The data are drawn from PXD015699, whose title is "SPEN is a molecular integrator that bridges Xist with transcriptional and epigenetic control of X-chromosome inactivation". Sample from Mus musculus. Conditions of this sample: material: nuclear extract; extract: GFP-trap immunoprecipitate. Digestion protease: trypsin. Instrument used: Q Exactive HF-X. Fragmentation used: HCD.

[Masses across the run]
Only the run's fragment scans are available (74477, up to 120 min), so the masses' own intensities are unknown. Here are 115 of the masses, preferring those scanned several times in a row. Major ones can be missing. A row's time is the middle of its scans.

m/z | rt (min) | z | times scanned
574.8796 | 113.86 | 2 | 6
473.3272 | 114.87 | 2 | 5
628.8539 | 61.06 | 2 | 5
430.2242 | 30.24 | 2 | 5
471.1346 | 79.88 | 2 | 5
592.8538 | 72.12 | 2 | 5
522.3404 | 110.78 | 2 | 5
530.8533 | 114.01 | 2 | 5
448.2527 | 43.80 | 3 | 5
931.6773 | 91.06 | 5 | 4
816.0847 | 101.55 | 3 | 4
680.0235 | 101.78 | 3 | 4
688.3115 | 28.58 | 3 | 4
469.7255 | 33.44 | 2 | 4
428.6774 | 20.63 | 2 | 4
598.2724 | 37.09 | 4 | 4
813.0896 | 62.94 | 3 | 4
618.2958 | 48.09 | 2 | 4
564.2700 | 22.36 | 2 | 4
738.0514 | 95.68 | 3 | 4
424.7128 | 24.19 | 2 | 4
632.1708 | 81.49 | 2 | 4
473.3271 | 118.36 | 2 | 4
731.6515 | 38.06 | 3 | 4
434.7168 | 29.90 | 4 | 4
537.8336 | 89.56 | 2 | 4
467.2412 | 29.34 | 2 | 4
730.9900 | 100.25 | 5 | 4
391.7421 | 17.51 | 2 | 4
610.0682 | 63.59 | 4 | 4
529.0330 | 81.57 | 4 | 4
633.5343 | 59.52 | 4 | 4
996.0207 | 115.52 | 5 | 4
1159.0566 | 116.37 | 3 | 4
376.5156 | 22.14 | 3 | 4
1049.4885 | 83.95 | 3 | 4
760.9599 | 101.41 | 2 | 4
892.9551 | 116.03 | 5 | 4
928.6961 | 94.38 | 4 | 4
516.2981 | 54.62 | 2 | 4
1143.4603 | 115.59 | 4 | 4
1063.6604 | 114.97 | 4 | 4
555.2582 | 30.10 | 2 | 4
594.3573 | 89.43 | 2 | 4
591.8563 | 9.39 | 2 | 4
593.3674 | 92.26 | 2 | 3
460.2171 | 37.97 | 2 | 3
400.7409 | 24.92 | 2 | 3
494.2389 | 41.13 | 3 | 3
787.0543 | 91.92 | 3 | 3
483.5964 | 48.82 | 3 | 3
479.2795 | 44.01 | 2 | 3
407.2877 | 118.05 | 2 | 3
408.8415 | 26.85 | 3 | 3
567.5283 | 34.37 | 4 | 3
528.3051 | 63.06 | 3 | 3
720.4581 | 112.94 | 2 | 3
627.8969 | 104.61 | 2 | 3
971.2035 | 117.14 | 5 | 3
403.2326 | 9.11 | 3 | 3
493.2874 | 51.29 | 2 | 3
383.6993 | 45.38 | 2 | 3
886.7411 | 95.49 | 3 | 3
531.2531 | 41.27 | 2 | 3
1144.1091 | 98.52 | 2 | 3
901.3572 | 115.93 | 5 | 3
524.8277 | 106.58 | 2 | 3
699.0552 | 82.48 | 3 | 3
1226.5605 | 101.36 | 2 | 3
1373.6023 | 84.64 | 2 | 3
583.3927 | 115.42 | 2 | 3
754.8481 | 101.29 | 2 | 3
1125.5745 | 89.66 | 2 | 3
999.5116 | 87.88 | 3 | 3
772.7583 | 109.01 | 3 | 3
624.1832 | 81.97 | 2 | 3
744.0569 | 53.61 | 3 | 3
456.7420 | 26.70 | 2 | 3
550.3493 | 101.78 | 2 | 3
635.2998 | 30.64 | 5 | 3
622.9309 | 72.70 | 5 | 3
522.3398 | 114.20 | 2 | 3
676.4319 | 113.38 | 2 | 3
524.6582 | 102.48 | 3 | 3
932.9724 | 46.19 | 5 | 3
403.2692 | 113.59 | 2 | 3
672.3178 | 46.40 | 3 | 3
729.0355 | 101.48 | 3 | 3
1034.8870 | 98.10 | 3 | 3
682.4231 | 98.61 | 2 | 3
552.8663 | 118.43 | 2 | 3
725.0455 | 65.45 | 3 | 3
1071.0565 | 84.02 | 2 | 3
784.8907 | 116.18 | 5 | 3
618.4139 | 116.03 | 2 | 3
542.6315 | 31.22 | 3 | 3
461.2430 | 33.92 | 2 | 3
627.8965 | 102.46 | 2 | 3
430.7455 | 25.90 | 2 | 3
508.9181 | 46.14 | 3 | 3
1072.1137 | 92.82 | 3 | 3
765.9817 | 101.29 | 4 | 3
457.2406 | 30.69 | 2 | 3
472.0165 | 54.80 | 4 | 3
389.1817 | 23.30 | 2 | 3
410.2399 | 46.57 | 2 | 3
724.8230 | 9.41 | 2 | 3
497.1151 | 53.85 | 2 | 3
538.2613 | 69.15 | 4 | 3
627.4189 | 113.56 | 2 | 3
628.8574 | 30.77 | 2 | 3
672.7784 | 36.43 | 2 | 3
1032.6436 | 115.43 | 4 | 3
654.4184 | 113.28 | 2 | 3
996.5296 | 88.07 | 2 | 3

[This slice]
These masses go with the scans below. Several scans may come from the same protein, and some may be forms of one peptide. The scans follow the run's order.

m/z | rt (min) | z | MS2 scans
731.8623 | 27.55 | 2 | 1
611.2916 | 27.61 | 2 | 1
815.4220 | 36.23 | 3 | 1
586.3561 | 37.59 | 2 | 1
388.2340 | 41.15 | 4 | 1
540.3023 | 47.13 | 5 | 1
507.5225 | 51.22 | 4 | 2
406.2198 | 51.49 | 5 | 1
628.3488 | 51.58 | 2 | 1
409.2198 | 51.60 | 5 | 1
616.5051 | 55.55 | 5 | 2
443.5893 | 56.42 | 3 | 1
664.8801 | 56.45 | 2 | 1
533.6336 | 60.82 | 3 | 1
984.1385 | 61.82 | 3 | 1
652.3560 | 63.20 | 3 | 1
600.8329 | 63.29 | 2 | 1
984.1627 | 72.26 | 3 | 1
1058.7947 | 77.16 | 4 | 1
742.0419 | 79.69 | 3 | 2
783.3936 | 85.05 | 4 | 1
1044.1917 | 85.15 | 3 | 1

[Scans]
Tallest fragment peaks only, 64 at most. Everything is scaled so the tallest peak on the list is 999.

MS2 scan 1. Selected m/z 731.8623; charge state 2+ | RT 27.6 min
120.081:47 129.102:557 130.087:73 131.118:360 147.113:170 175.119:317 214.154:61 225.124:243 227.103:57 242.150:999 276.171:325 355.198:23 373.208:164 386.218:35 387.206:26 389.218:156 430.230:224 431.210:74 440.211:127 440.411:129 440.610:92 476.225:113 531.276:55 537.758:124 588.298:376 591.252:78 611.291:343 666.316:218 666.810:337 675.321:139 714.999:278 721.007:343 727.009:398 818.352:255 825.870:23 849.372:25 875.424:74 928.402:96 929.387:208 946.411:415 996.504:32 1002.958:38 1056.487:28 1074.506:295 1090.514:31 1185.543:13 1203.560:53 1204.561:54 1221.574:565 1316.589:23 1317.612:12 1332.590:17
Sequences that fit:
* IQFKQDDGTGPEK - 0.99
Fragment assignments:
  147.113 y1
  373.208 y3
  430.230 y4
  531.276 y5
  588.298 y6
  818.352 y8
  946.411 y9
  1074.506 y10
  537.758 y10^2
  1221.574 y11
  611.291 y11^2
  675.321 y12^2
  242.150 b2
  389.218 b3
  875.424 b7
  1090.514 b10
  129.102 y1-18
  130.087 y1-17
  355.198 y3-18
  928.402 y9-18
  929.387 y9-17
  1056.487 y10-18
  1203.560 y11-18
  666.316 y12-18^2
  666.810 y12-17^2
  225.124 b2-17
  214.154 a2
  227.103 PE internal
  276.171 FK internal
  120.081 immonium F
  1204.561 y11-18 13C

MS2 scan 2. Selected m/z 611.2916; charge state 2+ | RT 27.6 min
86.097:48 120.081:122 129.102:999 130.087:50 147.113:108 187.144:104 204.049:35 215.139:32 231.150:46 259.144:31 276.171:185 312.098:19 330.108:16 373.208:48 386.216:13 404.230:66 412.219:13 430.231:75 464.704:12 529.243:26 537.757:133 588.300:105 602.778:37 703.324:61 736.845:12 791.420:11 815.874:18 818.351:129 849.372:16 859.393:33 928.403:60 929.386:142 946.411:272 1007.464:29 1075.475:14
Relative to scan 1, the neutral mass is about 241.14 Da lighter. Shared peaks include that scan's y1, y3, y4, y6, y8 and y10^2. Shifted by that mass: scan 1's b10 to 849.372 (b8 here).
Sequences that fit:
* FKQDDGTGPEK - 0.99
Fragment assignments:
  147.113 y1
  373.208 y3
  430.231 y4
  588.300 y6
  703.324 y7
  818.351 y8
  537.757 y10^2
  276.171 b2
  404.230 b3
  849.372 b8
  1075.475 b10
  129.102 y1-18
  130.087 y1-17
  412.219 y4-18
  259.144 b2-17
  386.216 b3-18
  602.778 p-17^2
  120.081 immonium F

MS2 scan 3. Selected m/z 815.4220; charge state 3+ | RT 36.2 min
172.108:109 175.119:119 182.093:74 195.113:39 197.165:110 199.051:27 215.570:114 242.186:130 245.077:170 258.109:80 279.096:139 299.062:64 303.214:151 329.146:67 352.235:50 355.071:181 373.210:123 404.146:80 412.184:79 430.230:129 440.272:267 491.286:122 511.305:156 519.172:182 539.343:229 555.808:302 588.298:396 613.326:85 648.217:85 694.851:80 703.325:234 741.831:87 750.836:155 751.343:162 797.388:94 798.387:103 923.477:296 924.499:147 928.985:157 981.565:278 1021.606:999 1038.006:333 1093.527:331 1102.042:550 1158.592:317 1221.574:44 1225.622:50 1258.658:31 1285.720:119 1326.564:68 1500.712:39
Against scan 1, the neutral mass is about 981.53 Da heavier. Shared peaks include scan 1's y3, y4, y6 and y11. Moved by the same mass, divided by the ion's charge: that scan's y11^2 to 1102.042 (y20^2 here).
Sequences that fit:
* KIQNDAGVRIQFKQDDGTGPEK - 0.90
Fragment assignments:
  373.210 y3
  430.230 y4
  588.298 y6
  703.325 y7
  1221.574 y11
  923.477 y17^2
  1038.006 y19^2
  1102.042 y20^2
  1158.592 y21^2
  242.186 b2
  928.985 b16^2
  1093.527 y20-17^2
  352.235 b3-18

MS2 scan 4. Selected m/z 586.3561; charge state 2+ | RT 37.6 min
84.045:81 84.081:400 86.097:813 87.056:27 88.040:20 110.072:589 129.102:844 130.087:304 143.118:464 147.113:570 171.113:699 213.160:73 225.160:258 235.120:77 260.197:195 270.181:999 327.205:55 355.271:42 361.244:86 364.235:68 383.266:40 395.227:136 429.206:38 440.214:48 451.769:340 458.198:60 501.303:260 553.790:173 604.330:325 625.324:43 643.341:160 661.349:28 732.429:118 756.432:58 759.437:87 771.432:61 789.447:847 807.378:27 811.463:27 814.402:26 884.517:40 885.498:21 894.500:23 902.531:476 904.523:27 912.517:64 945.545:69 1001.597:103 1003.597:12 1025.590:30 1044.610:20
Sequences that fit:
* GLVIGKGGETIK - 0.99
Fragment assignments:
  147.113 y1
  260.197 y2
  361.244 y3
  604.330 y6
  732.429 y7
  789.447 y8
  395.227 y8^2
  902.531 y9
  451.769 y9^2
  1001.597 y10
  501.303 y10^2
  171.113 b2
  270.181 b3
  383.266 b4
  811.463 b9
  912.517 b10
  1025.590 b11
  129.102 y1-18
  130.087 y1-17
  771.432 y8-18
  884.517 y9-18
  885.498 y9-17
  894.500 b10-18
  143.118 a2
  355.271 a4
  213.160 LV internal
  84.045 immonium E-18
  84.081 immonium K-17
  86.097 immonium L/I

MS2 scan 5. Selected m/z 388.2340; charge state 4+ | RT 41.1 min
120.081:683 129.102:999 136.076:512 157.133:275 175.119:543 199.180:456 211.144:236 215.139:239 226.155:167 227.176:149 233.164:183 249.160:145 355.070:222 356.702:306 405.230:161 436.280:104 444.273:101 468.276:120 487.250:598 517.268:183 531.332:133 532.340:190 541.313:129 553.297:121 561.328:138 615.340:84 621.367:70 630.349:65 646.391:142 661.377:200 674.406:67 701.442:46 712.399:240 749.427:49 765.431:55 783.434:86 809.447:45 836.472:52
Sequences that fit:
* AKPLMLIAPKPQDK - 0.90
Fragment assignments:
  487.250 y4
  615.340 y5
  712.399 y6
  356.702 y6^2
  783.434 y7
  541.313 b5
  532.340 b10^2
  129.102 y1-18
  765.431 y7-18

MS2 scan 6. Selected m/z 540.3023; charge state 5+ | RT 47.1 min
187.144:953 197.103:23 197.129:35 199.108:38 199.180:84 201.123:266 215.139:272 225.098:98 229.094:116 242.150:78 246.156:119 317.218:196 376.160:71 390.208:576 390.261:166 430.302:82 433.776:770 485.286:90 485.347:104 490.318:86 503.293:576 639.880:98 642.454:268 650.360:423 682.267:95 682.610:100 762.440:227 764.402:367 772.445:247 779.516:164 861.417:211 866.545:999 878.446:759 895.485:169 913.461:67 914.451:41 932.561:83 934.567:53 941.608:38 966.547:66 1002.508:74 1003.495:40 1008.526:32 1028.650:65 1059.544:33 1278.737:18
Sequences that fit:
* EKENTPTILQPPASYSGTVAKPLKK - 0.90
Fragment assignments:
  485.347 y4
  941.608 y9
  1028.650 y10
  1278.737 y12
  639.880 y12^2
  772.445 y15^2
  913.461 b8
  1008.526 b9-18

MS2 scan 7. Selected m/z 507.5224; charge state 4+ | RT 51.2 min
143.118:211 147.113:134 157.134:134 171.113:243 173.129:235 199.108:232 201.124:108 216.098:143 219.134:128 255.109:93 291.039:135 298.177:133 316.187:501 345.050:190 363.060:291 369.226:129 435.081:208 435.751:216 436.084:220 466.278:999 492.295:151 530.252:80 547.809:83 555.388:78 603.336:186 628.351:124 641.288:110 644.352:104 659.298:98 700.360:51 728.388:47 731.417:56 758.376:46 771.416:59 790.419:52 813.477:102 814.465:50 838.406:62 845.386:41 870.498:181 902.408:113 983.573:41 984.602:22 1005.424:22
Sequences that fit:
* LASQGDSIGSQLGPIHPPPR - 0.90
Fragment assignments:
  369.226 y3
  466.278 y4
  603.336 y5
  813.477 y7
  870.498 y8
  435.751 y8^2
  983.573 y9
  492.295 y9^2
  628.351 y12^2
  659.298 b7
  547.809 y10-17^2
  641.288 b7-18
  157.134 a2

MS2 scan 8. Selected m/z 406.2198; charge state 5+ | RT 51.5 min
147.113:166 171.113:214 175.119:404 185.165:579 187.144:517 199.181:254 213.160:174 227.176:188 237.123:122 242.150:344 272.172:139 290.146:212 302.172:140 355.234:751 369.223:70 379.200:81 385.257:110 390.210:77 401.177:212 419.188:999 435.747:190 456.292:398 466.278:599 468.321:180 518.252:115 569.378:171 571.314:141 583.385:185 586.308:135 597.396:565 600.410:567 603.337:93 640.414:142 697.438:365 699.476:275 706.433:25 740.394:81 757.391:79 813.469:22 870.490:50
The same neutral mass as scan 7, in a different charge state and at about the same time. Recurring here: scan 7's y3, y4, y5, y7, y8 and y8^2.
Sequences that fit:
* LASQGDSIGSQLGPIHPPPR - 0.90
Fragment assignments:
  175.119 y1
  272.172 y2
  369.223 y3
  466.278 y4
  603.337 y5
  302.172 y5^2
  813.469 y7
  870.490 y8
  435.747 y8^2
  586.308 y5-17

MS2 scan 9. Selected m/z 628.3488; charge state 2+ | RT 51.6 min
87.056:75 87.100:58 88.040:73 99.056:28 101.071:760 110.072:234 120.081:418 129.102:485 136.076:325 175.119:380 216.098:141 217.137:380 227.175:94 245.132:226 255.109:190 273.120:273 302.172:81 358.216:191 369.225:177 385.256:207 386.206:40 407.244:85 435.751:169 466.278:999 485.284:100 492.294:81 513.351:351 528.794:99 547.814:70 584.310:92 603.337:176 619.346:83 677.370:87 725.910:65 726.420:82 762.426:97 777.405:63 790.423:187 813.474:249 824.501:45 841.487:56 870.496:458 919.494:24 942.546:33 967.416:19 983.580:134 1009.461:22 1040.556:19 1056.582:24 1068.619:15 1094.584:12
Against scan 7, the neutral mass is about 771.38 Da lighter. Recurring here: that scan's y3, y4, y5, y7, y8, y8^2, y9 and y9^2.
Sequences that fit:
* GSQLGPIHPPPR - 0.99
Fragment assignments:
  175.119 y1
  369.225 y3
  466.278 y4
  603.337 y5
  813.474 y7
  407.244 y7^2
  870.496 y8
  435.751 y8^2
  983.580 y9
  492.294 y9^2
  273.120 b3
  386.206 b4
  790.423 b8
  547.814 y10-17^2
  255.109 b3-18
  762.426 a8
  619.346 p-18^2
  216.098 SQ internal
  101.071 immonium Q
  110.072 immonium H

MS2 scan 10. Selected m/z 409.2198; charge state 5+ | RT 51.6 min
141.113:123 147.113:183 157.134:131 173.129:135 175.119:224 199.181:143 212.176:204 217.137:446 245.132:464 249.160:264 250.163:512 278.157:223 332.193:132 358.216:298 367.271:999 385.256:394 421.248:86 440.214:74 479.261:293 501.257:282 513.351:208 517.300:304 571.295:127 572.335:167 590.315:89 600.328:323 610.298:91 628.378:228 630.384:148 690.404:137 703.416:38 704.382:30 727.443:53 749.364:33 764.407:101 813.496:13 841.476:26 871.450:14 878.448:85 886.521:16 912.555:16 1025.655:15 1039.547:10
Sequences that fit:
* MILIQDGSQNTNVDKPLR - 0.90
Fragment assignments:
  175.119 y1
  385.256 y3
  513.351 y4
  628.378 y5
  727.443 y6
  421.248 y7^2
  245.132 b2
  358.216 b3
  1039.547 y9-17
  217.137 a2
Probable second peptide in the scan: AITHLNNNFMFGQK (4+), giving y1 147.113, y3 332.193, y4 479.261, y5 610.298, b7 764.407, b8 878.448

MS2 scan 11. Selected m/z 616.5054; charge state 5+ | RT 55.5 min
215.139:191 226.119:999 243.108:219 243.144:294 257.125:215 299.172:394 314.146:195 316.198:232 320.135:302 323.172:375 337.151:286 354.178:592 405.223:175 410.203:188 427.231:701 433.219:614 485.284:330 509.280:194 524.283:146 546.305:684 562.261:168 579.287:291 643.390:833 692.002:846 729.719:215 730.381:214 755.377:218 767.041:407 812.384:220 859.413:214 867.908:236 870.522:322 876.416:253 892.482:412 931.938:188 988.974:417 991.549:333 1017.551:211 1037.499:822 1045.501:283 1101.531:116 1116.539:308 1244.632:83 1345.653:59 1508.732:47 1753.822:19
Sequences that fit:
* IGQQPQQPGAPPQQDYTKAWEEYYKK - 0.99
Fragment assignments:
  730.381 y5
  859.413 y6
  1045.501 y7
  1116.539 y8
  1244.632 y9
  1508.732 y11
  812.384 y12^2
  876.416 y13^2
  988.974 y15^2
  1037.499 y16^2
  692.002 y16^3
  1101.531 y18^2
  767.041 y19^3
  299.172 b3
  427.231 b4
  524.283 b5
  867.908 y13-17^2
  931.938 y14-17^2
  410.203 b4-17
  226.119 QP internal
  257.125 QQ internal
  314.146 GQQ internal
  323.172 PPQ internal
  354.178 QQP internal
  579.287 PQQPGA internal

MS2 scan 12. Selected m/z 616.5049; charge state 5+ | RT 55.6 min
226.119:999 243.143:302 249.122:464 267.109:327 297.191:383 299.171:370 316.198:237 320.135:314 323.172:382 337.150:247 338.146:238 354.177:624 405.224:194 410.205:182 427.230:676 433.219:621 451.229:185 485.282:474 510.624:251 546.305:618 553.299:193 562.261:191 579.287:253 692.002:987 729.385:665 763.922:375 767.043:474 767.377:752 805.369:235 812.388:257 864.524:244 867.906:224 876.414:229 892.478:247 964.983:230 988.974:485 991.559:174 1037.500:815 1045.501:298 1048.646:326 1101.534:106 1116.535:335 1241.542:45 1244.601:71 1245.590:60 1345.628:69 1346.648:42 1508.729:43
The same precursor as scan 11 and at about the same time. Recurring here: that scan's y11, y12^2, y13^2, y15^2, y16^2, y16^3, y18^2 and y19^3.
Sequences that fit:
* IGQQPQQPGAPPQQDYTKAWEEYYKK - 0.90
Fragment assignments:
  1045.501 y7
  1116.535 y8
  1508.729 y11
  812.388 y12^2
  876.414 y13^2
  988.974 y15^2
  1037.500 y16^2
  692.002 y16^3
  1101.534 y18^2
  767.043 y19^3
  299.171 b3
  427.230 b4
  867.906 y13-17^2
  410.205 b4-17
  226.119 PGA internal
  323.172 PPQ internal
  354.177 QQP internal
  451.229 PQQP internal
  579.287 PQQPGA internal
  767.377 y19^3 13C

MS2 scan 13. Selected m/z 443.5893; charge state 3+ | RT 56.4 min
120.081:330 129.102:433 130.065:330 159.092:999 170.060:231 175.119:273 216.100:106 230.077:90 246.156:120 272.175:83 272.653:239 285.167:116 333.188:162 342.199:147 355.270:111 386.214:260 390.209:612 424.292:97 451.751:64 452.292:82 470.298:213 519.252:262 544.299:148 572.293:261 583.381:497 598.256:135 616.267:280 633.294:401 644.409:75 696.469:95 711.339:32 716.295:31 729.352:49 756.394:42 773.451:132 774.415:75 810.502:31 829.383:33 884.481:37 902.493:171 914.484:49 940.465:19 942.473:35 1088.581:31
Sequences that fit:
* KLLDLLNEGSAR - 0.99
Fragment assignments:
  175.119 y1
  246.156 y2
  333.188 y3
  390.209 y4
  519.252 y5
  633.294 y6
  355.270 b3
  470.298 b4
  583.381 b5
  696.469 b6
  810.502 b7
  616.267 y6-17
  729.352 y7-17

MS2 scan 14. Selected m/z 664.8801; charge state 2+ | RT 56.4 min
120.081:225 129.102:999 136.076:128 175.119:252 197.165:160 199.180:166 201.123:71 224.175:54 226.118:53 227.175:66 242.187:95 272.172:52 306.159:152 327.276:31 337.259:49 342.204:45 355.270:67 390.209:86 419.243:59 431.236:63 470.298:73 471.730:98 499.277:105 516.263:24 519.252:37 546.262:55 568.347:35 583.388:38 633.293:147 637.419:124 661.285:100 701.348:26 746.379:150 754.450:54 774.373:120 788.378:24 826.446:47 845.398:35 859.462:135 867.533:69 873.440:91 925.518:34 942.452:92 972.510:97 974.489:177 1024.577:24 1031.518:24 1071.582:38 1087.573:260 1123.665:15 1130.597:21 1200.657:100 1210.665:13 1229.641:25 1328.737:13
Same neutral mass as scan 13, at another charge and at about the same time. Recurring here: scan 13's b3, b4, y1, y4, y5 and y6.
Sequences that fit:
* KLLDLLNEGSAR - 0.99
Fragment assignments:
  175.119 y1
  390.209 y4
  519.252 y5
  633.293 y6
  746.379 y7
  859.462 y8
  974.489 y9
  1087.573 y10
  1200.657 y11
  242.187 b2
  355.270 b3
  470.298 b4
  224.175 b2-18
  337.259 b3-18
  327.276 a3
  342.204 LLD internal

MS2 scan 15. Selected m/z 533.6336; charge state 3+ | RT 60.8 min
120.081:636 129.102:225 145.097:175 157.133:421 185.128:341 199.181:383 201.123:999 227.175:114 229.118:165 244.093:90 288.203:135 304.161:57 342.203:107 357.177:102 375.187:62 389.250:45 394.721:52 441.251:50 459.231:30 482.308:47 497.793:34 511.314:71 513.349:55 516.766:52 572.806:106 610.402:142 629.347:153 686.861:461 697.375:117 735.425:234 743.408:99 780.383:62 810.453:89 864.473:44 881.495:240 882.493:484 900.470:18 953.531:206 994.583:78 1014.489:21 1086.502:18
Sequences that fit:
* LLDLLNEGSARELR - 0.90
Fragment assignments:
  288.203 y2
  394.721 y7^2
  572.806 y10^2
  629.347 y11^2
  686.861 y12^2
  743.408 y13^2
  227.175 b2
  342.203 b3
  1014.489 y9-17
  199.181 a2
  357.177 LNE internal

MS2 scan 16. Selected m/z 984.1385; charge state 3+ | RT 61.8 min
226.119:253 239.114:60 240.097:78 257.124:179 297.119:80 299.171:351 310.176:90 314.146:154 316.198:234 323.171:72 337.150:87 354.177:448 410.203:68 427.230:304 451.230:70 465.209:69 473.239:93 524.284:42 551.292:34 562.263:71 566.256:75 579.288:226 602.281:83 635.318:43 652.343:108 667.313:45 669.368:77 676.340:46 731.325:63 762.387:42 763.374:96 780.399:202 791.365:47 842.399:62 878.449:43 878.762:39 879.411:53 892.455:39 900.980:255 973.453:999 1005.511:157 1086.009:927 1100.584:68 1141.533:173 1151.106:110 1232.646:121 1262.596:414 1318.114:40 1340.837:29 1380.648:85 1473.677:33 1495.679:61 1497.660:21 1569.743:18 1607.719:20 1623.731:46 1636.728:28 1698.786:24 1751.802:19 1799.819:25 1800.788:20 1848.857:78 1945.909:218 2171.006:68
Compared with scan 12, this peptide measures about 128.09 Da lighter. Shared peaks include scan 12's b3 and b4. Shifted by that mass, divided by the ion's charge: scan 12's y11 to 1380.648 (y10 here), y16^2 to 973.453 (y15^2 here).
Sequences that fit:
* IGQQPQQPGAPPQQDYTKAWEEYYK - 0.99
Fragment assignments:
  310.176 y2
  473.239 y3
  602.281 y4
  731.325 y5
  1380.648 y10
  1495.679 y11
  1623.731 y12
  1751.802 y13
  1848.857 y14
  1945.909 y15
  973.453 y15^2
  2171.006 y18
  1086.009 y18^2
  1262.596 y21^2
  299.171 b3
  427.230 b4
  524.284 b5
  652.343 b6
  780.399 b7
  1005.511 b10
  1141.533 y19-17^2
  1318.114 y22-17^2
  410.203 b4-17
  635.318 b6-17
  762.387 b7-18
  763.374 b7-17
  226.119 QP internal
  257.124 QQ internal
  314.146 GQQ internal
  323.171 PPQ internal
  354.177 QQP internal
  451.230 PQQP internal
  566.256 PPQQD internal
  579.288 PQQPGA internal

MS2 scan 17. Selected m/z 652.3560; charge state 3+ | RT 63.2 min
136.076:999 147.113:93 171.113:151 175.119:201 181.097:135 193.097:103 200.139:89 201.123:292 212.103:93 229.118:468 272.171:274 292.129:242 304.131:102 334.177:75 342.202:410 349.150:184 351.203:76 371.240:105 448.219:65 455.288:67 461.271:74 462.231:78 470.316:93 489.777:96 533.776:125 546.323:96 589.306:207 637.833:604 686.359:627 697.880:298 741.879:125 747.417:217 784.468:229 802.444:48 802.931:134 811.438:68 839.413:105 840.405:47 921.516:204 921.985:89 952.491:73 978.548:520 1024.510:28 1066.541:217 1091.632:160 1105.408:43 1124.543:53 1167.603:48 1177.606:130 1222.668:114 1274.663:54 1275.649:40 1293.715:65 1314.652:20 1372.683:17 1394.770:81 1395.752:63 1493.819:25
Sequences that fit:
* IGYQVTAMIGHTNVVVPR - 0.99
Fragment assignments:
  175.119 y1
  272.171 y2
  371.240 y3
  470.316 y4
  784.468 y7
  921.516 y8
  461.271 y8^2
  978.548 y9
  489.777 y9^2
  1091.632 y10
  546.323 y10^2
  1222.668 y11
  1293.715 y12
  1394.770 y13
  697.880 y13^2
  1493.819 y14
  747.417 y14^2
  811.438 y15^2
  171.113 b2
  334.177 b3
  462.231 b4
  802.444 y15-18^2
  802.931 y15-17^2
  201.123 VT internal
  292.129 YQ internal
  304.131 TAM internal
  349.150 GYQ internal
  448.219 GYQV internal
  136.076 immonium Y

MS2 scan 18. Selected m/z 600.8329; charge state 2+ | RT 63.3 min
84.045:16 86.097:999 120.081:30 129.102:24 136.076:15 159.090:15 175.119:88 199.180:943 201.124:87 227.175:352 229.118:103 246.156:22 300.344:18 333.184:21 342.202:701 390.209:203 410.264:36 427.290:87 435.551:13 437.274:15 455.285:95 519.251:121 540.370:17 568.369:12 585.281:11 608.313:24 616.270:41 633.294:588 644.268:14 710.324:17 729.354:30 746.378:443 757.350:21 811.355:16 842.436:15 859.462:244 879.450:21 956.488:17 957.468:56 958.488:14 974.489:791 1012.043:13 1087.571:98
Relative to scan 14, the neutral mass is about 128.09 Da lighter. Recurring here: scan 14's y1, y4, y5, y6, y7, y8, y9 and y10. Shifted by that mass: that scan's b3 to 227.175 (b2 here), b4 to 342.202 (b3 here).
Sequences that fit:
* LLDLLNEGSAR - 0.99
Fragment assignments:
  175.119 y1
  246.156 y2
  333.184 y3
  390.209 y4
  519.251 y5
  633.294 y6
  746.378 y7
  859.462 y8
  974.489 y9
  1087.571 y10
  227.175 b2
  342.202 b3
  455.285 b4
  568.369 b5
  616.270 y6-17
  729.354 y7-17
  842.436 y8-17
  957.468 y9-17
  437.274 b4-18
  199.180 a2
  427.290 a4
  201.124 LD-28 internal
  229.118 LD internal
  84.045 immonium E-18
  86.097 immonium L/I

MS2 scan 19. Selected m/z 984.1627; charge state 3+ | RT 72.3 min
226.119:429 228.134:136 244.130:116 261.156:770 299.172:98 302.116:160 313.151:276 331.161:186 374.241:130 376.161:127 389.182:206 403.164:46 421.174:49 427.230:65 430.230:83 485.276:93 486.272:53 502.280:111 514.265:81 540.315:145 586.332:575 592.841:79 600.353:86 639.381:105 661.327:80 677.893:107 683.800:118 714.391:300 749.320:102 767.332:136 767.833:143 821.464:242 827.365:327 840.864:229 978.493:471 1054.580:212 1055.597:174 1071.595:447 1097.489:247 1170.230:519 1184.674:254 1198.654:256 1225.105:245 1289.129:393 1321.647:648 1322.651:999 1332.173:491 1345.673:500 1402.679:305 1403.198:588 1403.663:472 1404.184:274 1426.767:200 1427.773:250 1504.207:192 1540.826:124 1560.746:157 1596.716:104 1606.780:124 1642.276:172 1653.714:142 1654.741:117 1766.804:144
Sequences that fit:
* TSMTEEYRVPDGMVGLIIGRGGEQINK - 0.99
Fragment assignments:
  261.156 y2
  374.241 y3
  1071.595 y10
  1184.674 y11
  592.841 y11^2
  677.893 y13^2
  821.464 y16^2
  421.174 b4
  1097.489 b9
  683.800 b12^2
  749.320 b13^2
  1596.716 b14
  1653.714 b15
  827.365 b15^2
  1766.804 b16
  1225.105 b23^2
  1289.129 b24^2
  1345.673 b25^2
  1402.679 b26^2
  244.130 y2-17
  485.276 y4-17
  1054.580 y10-17
  302.116 b3-18
  403.164 b4-18
  978.493 p-17^3

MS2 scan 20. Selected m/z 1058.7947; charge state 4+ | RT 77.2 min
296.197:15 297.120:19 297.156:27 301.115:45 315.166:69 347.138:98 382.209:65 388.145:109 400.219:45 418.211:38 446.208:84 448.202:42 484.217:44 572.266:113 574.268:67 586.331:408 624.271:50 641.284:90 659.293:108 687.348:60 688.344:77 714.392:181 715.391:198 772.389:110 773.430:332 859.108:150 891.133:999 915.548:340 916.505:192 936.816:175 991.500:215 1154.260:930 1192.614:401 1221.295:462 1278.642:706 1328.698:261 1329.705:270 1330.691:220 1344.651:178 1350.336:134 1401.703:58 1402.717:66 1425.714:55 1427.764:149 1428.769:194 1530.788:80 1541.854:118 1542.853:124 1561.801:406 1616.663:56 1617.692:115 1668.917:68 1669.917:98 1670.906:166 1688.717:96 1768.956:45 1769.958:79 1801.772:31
Sequences that fit:
* LASQGDSIGSQLGPIHPPPRTSMTEEYRVPDGMVGLIIGR - 0.60
* anything else - 0.40
Fragment assignments:
  915.548 y9
  773.430 y14^2
  891.133 y24^3
  936.816 y25^3
  1154.260 y32^3
  400.219 b4
  572.266 b6
  659.293 b7
  772.389 b8
  1561.801 b16
  1425.714 b27^2
  1278.642 y23-18^2
  382.209 b4-18
  641.284 b7-18
  301.115 QGD internal
  388.145 SQGD internal

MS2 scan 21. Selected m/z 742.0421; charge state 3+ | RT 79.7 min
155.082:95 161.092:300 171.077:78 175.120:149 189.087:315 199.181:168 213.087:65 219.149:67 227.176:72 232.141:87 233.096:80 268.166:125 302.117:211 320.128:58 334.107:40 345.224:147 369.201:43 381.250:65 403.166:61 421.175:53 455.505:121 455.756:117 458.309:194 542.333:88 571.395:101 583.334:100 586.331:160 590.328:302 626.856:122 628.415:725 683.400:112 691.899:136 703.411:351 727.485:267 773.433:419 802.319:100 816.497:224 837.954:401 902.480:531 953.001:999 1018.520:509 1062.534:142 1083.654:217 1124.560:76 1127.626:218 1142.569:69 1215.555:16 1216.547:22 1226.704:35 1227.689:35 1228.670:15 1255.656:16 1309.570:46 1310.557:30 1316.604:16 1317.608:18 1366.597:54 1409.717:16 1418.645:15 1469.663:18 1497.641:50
Relative to scan 19, the neutral mass is about 726.36 Da lighter. Shared peaks include that scan's b4. Moved by the same mass: scan 19's y10 to 345.224 (y3 here), y11 to 458.309 (y4 here).
Sequences that fit:
* TSMTEEYRVPDGMVGLIIGR - 0.99
Fragment assignments:
  175.120 y1
  232.141 y2
  345.224 y3
  458.309 y4
  571.395 y5
  628.415 y6
  727.485 y7
  1127.626 y11
  1226.704 y12
  691.899 y13^2
  773.433 y14^2
  837.954 y15^2
  902.480 y16^2
  953.001 y17^2
  1018.520 y18^2
  189.087 b2
  320.128 b3
  421.175 b4
  1309.570 b11
  1366.597 b12
  1497.641 b13
  171.077 b2-18
  302.117 b3-18
  403.166 b4-18
  161.092 a2
  199.181 LI-28 internal
  213.087 PD internal
  227.176 LI internal
  233.096 MT internal

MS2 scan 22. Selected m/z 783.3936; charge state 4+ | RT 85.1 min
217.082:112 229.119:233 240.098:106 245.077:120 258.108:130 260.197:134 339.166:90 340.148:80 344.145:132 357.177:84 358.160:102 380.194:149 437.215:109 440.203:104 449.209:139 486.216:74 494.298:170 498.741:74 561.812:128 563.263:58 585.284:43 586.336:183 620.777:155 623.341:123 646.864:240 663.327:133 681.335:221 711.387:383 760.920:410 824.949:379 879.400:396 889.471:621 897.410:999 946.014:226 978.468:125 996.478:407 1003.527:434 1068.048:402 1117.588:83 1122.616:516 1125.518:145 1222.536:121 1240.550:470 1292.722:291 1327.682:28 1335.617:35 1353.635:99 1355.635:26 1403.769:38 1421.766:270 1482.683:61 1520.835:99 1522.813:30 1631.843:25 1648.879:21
Sequences that fit:
* ELHGPFSEVEDLEQVEGISGKQVESFLK - 0.99
Fragment assignments:
  260.197 y2
  494.298 y4
  623.341 y5
  1122.616 y10
  561.812 y10^2
  1292.722 y12
  646.864 y12^2
  1421.766 y13
  711.387 y13^2
  1520.835 y14
  760.920 y14^2
  1648.879 y15
  824.949 y15^2
  889.471 y16^2
  946.014 y17^2
  1003.527 y18^2
  1068.048 y19^2
  1117.588 y20^2
  380.194 b3
  437.215 b4
  681.335 b6
  897.410 b8
  449.209 b8^2
  996.478 b9
  498.741 b9^2
  1125.518 b10
  563.263 b10^2
  1240.550 b11
  620.777 b11^2
  1353.635 b12
  1482.683 b13
  663.327 b6-18
  879.400 b8-18
  440.203 b8-18^2
  978.468 b9-18
  1222.536 b11-18
  1335.617 b12-18
  217.082 SE internal
  229.119 EV internal
  240.098 EQ-18 internal
  245.077 ED internal
  258.108 EQ internal
  339.166 EQV-18 internal
  340.148 EVE-18 internal
  344.145 VED internal
  357.177 EQV internal
  358.160 EVE internal
  486.216 DLEQ internal

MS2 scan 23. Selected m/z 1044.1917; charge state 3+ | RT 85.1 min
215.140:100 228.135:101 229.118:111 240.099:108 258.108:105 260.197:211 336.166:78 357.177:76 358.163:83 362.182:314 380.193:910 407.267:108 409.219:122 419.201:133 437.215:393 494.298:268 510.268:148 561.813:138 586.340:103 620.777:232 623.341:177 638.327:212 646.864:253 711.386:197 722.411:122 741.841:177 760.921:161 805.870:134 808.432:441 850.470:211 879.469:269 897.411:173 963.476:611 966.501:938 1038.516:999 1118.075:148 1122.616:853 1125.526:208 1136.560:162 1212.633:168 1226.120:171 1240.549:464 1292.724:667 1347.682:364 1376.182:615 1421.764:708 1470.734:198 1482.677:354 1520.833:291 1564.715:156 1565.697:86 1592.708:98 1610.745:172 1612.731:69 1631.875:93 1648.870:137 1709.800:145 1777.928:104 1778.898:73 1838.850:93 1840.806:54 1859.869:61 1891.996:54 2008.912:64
The same neutral mass as scan 22, in a different charge state and at about the same time. The peaks in common include that scan's y10, y10^2, y12, y12^2, y13, y13^2, y14 and y14^2.
Sequences that fit:
* ELHGPFSEVEDLEQVEGISGKQVESFLK - 0.99
Fragment assignments:
  260.197 y2
  407.267 y3
  494.298 y4
  623.341 y5
  722.411 y6
  850.470 y7
  1122.616 y10
  561.813 y10^2
  1292.724 y12
  646.864 y12^2
  1421.764 y13
  711.386 y13^2
  1520.833 y14
  760.921 y14^2
  1777.928 y16
  1347.682 y24^2
  1376.182 y25^2
  963.476 y26^3
  380.193 b3
  437.215 b4
  897.411 b8
  1125.526 b10
  1240.549 b11
  620.777 b11^2
  1482.677 b13
  741.841 b13^2
  1610.745 b14
  805.870 b14^2
  1709.800 b15
  1838.850 b16
  1631.875 y15-17
  362.182 b3-18
  419.201 b4-18
  1592.708 b14-18
  215.140 a2
  409.219 a4
  1038.516 p-17^3
  228.135 QV internal
  229.118 EV internal
  240.099 EQ-18 internal
  258.108 EQ internal
  357.177 EQV internal
  358.163 EVE internal

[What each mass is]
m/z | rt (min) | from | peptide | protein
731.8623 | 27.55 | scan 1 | IQFKQDDGTGPEK | Khsrp
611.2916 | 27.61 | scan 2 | FKQDDGTGPEK | Khsrp
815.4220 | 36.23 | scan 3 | KIQNDAGVRIQFKQDDGTGPEK | Khsrp
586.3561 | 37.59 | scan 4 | GLVIGKGGETIK | Khsrp (or a close relative)
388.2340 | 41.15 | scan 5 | AKPLMLIAPKPQDK | Adnp
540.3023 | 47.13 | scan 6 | EKENTPTILQPPASYSGTVAKPLKK | Kif22
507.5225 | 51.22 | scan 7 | LASQGDSIGSQLGPIHPPPR | Khsrp
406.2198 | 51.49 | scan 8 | LASQGDSIGSQLGPIHPPPR | Khsrp
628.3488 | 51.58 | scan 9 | GSQLGPIHPPPR | Khsrp
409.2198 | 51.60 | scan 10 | MILIQDGSQNTNVDKPLR | Khsrp
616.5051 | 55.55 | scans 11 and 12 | IGQQPQQPGAPPQQDYTKAWEEYYKK | Khsrp
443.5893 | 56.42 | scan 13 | KLLDLLNEGSAR | Kif22
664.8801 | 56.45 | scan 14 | KLLDLLNEGSAR | Kif22
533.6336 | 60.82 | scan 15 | LLDLLNEGSARELR | Kif22
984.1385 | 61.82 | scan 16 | IGQQPQQPGAPPQQDYTKAWEEYYK | Khsrp
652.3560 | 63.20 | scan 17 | IGYQVTAMIGHTNVVVPR | Adnp
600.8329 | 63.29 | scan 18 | LLDLLNEGSAR | Kif22
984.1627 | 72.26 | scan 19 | TSMTEEYRVPDGMVGLIIGRGGEQINK | Khsrp
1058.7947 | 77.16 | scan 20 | LASQGDSIGSQLGPIHPPPRTSMTEEYRVPDGMVGLIIGR (uncertain) | Khsrp, if the peptide is right
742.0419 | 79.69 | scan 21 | TSMTEEYRVPDGMVGLIIGR | Khsrp
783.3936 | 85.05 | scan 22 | ELHGPFSEVEDLEQVEGISGKQVESFLK | Kif22
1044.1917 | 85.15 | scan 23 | ELHGPFSEVEDLEQVEGISGKQVESFLK | Kif22

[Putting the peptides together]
- Scans 1, 2, 3, 4, 7, 8, 9, 10, 11, 12, 16, 19 and 21: 11 peptides of Far upstream element-binding protein 2 (Khsrp, Q3U0V1). These scans cover residues 124-170, 247-258, 268-285, 348-369 and 630-655 of its 748 residues. 1 of the peptides could also come from a close relative. Scan 20 may belong here too.
- Scans 5 and 17: 2 peptides of Activity-dependent neuroprotector homeobox protein (Adnp, Q9Z103). These scans cover residues 247-278 of its 1108 residues.
- Scans 6, 13, 14, 15, 18, 22 and 23: 5 peptides of Kinesin-like protein KIF22 (Kif22, Q3V300). These scans cover residues 501-525, 586-600 and 618-645 of its 660 residues.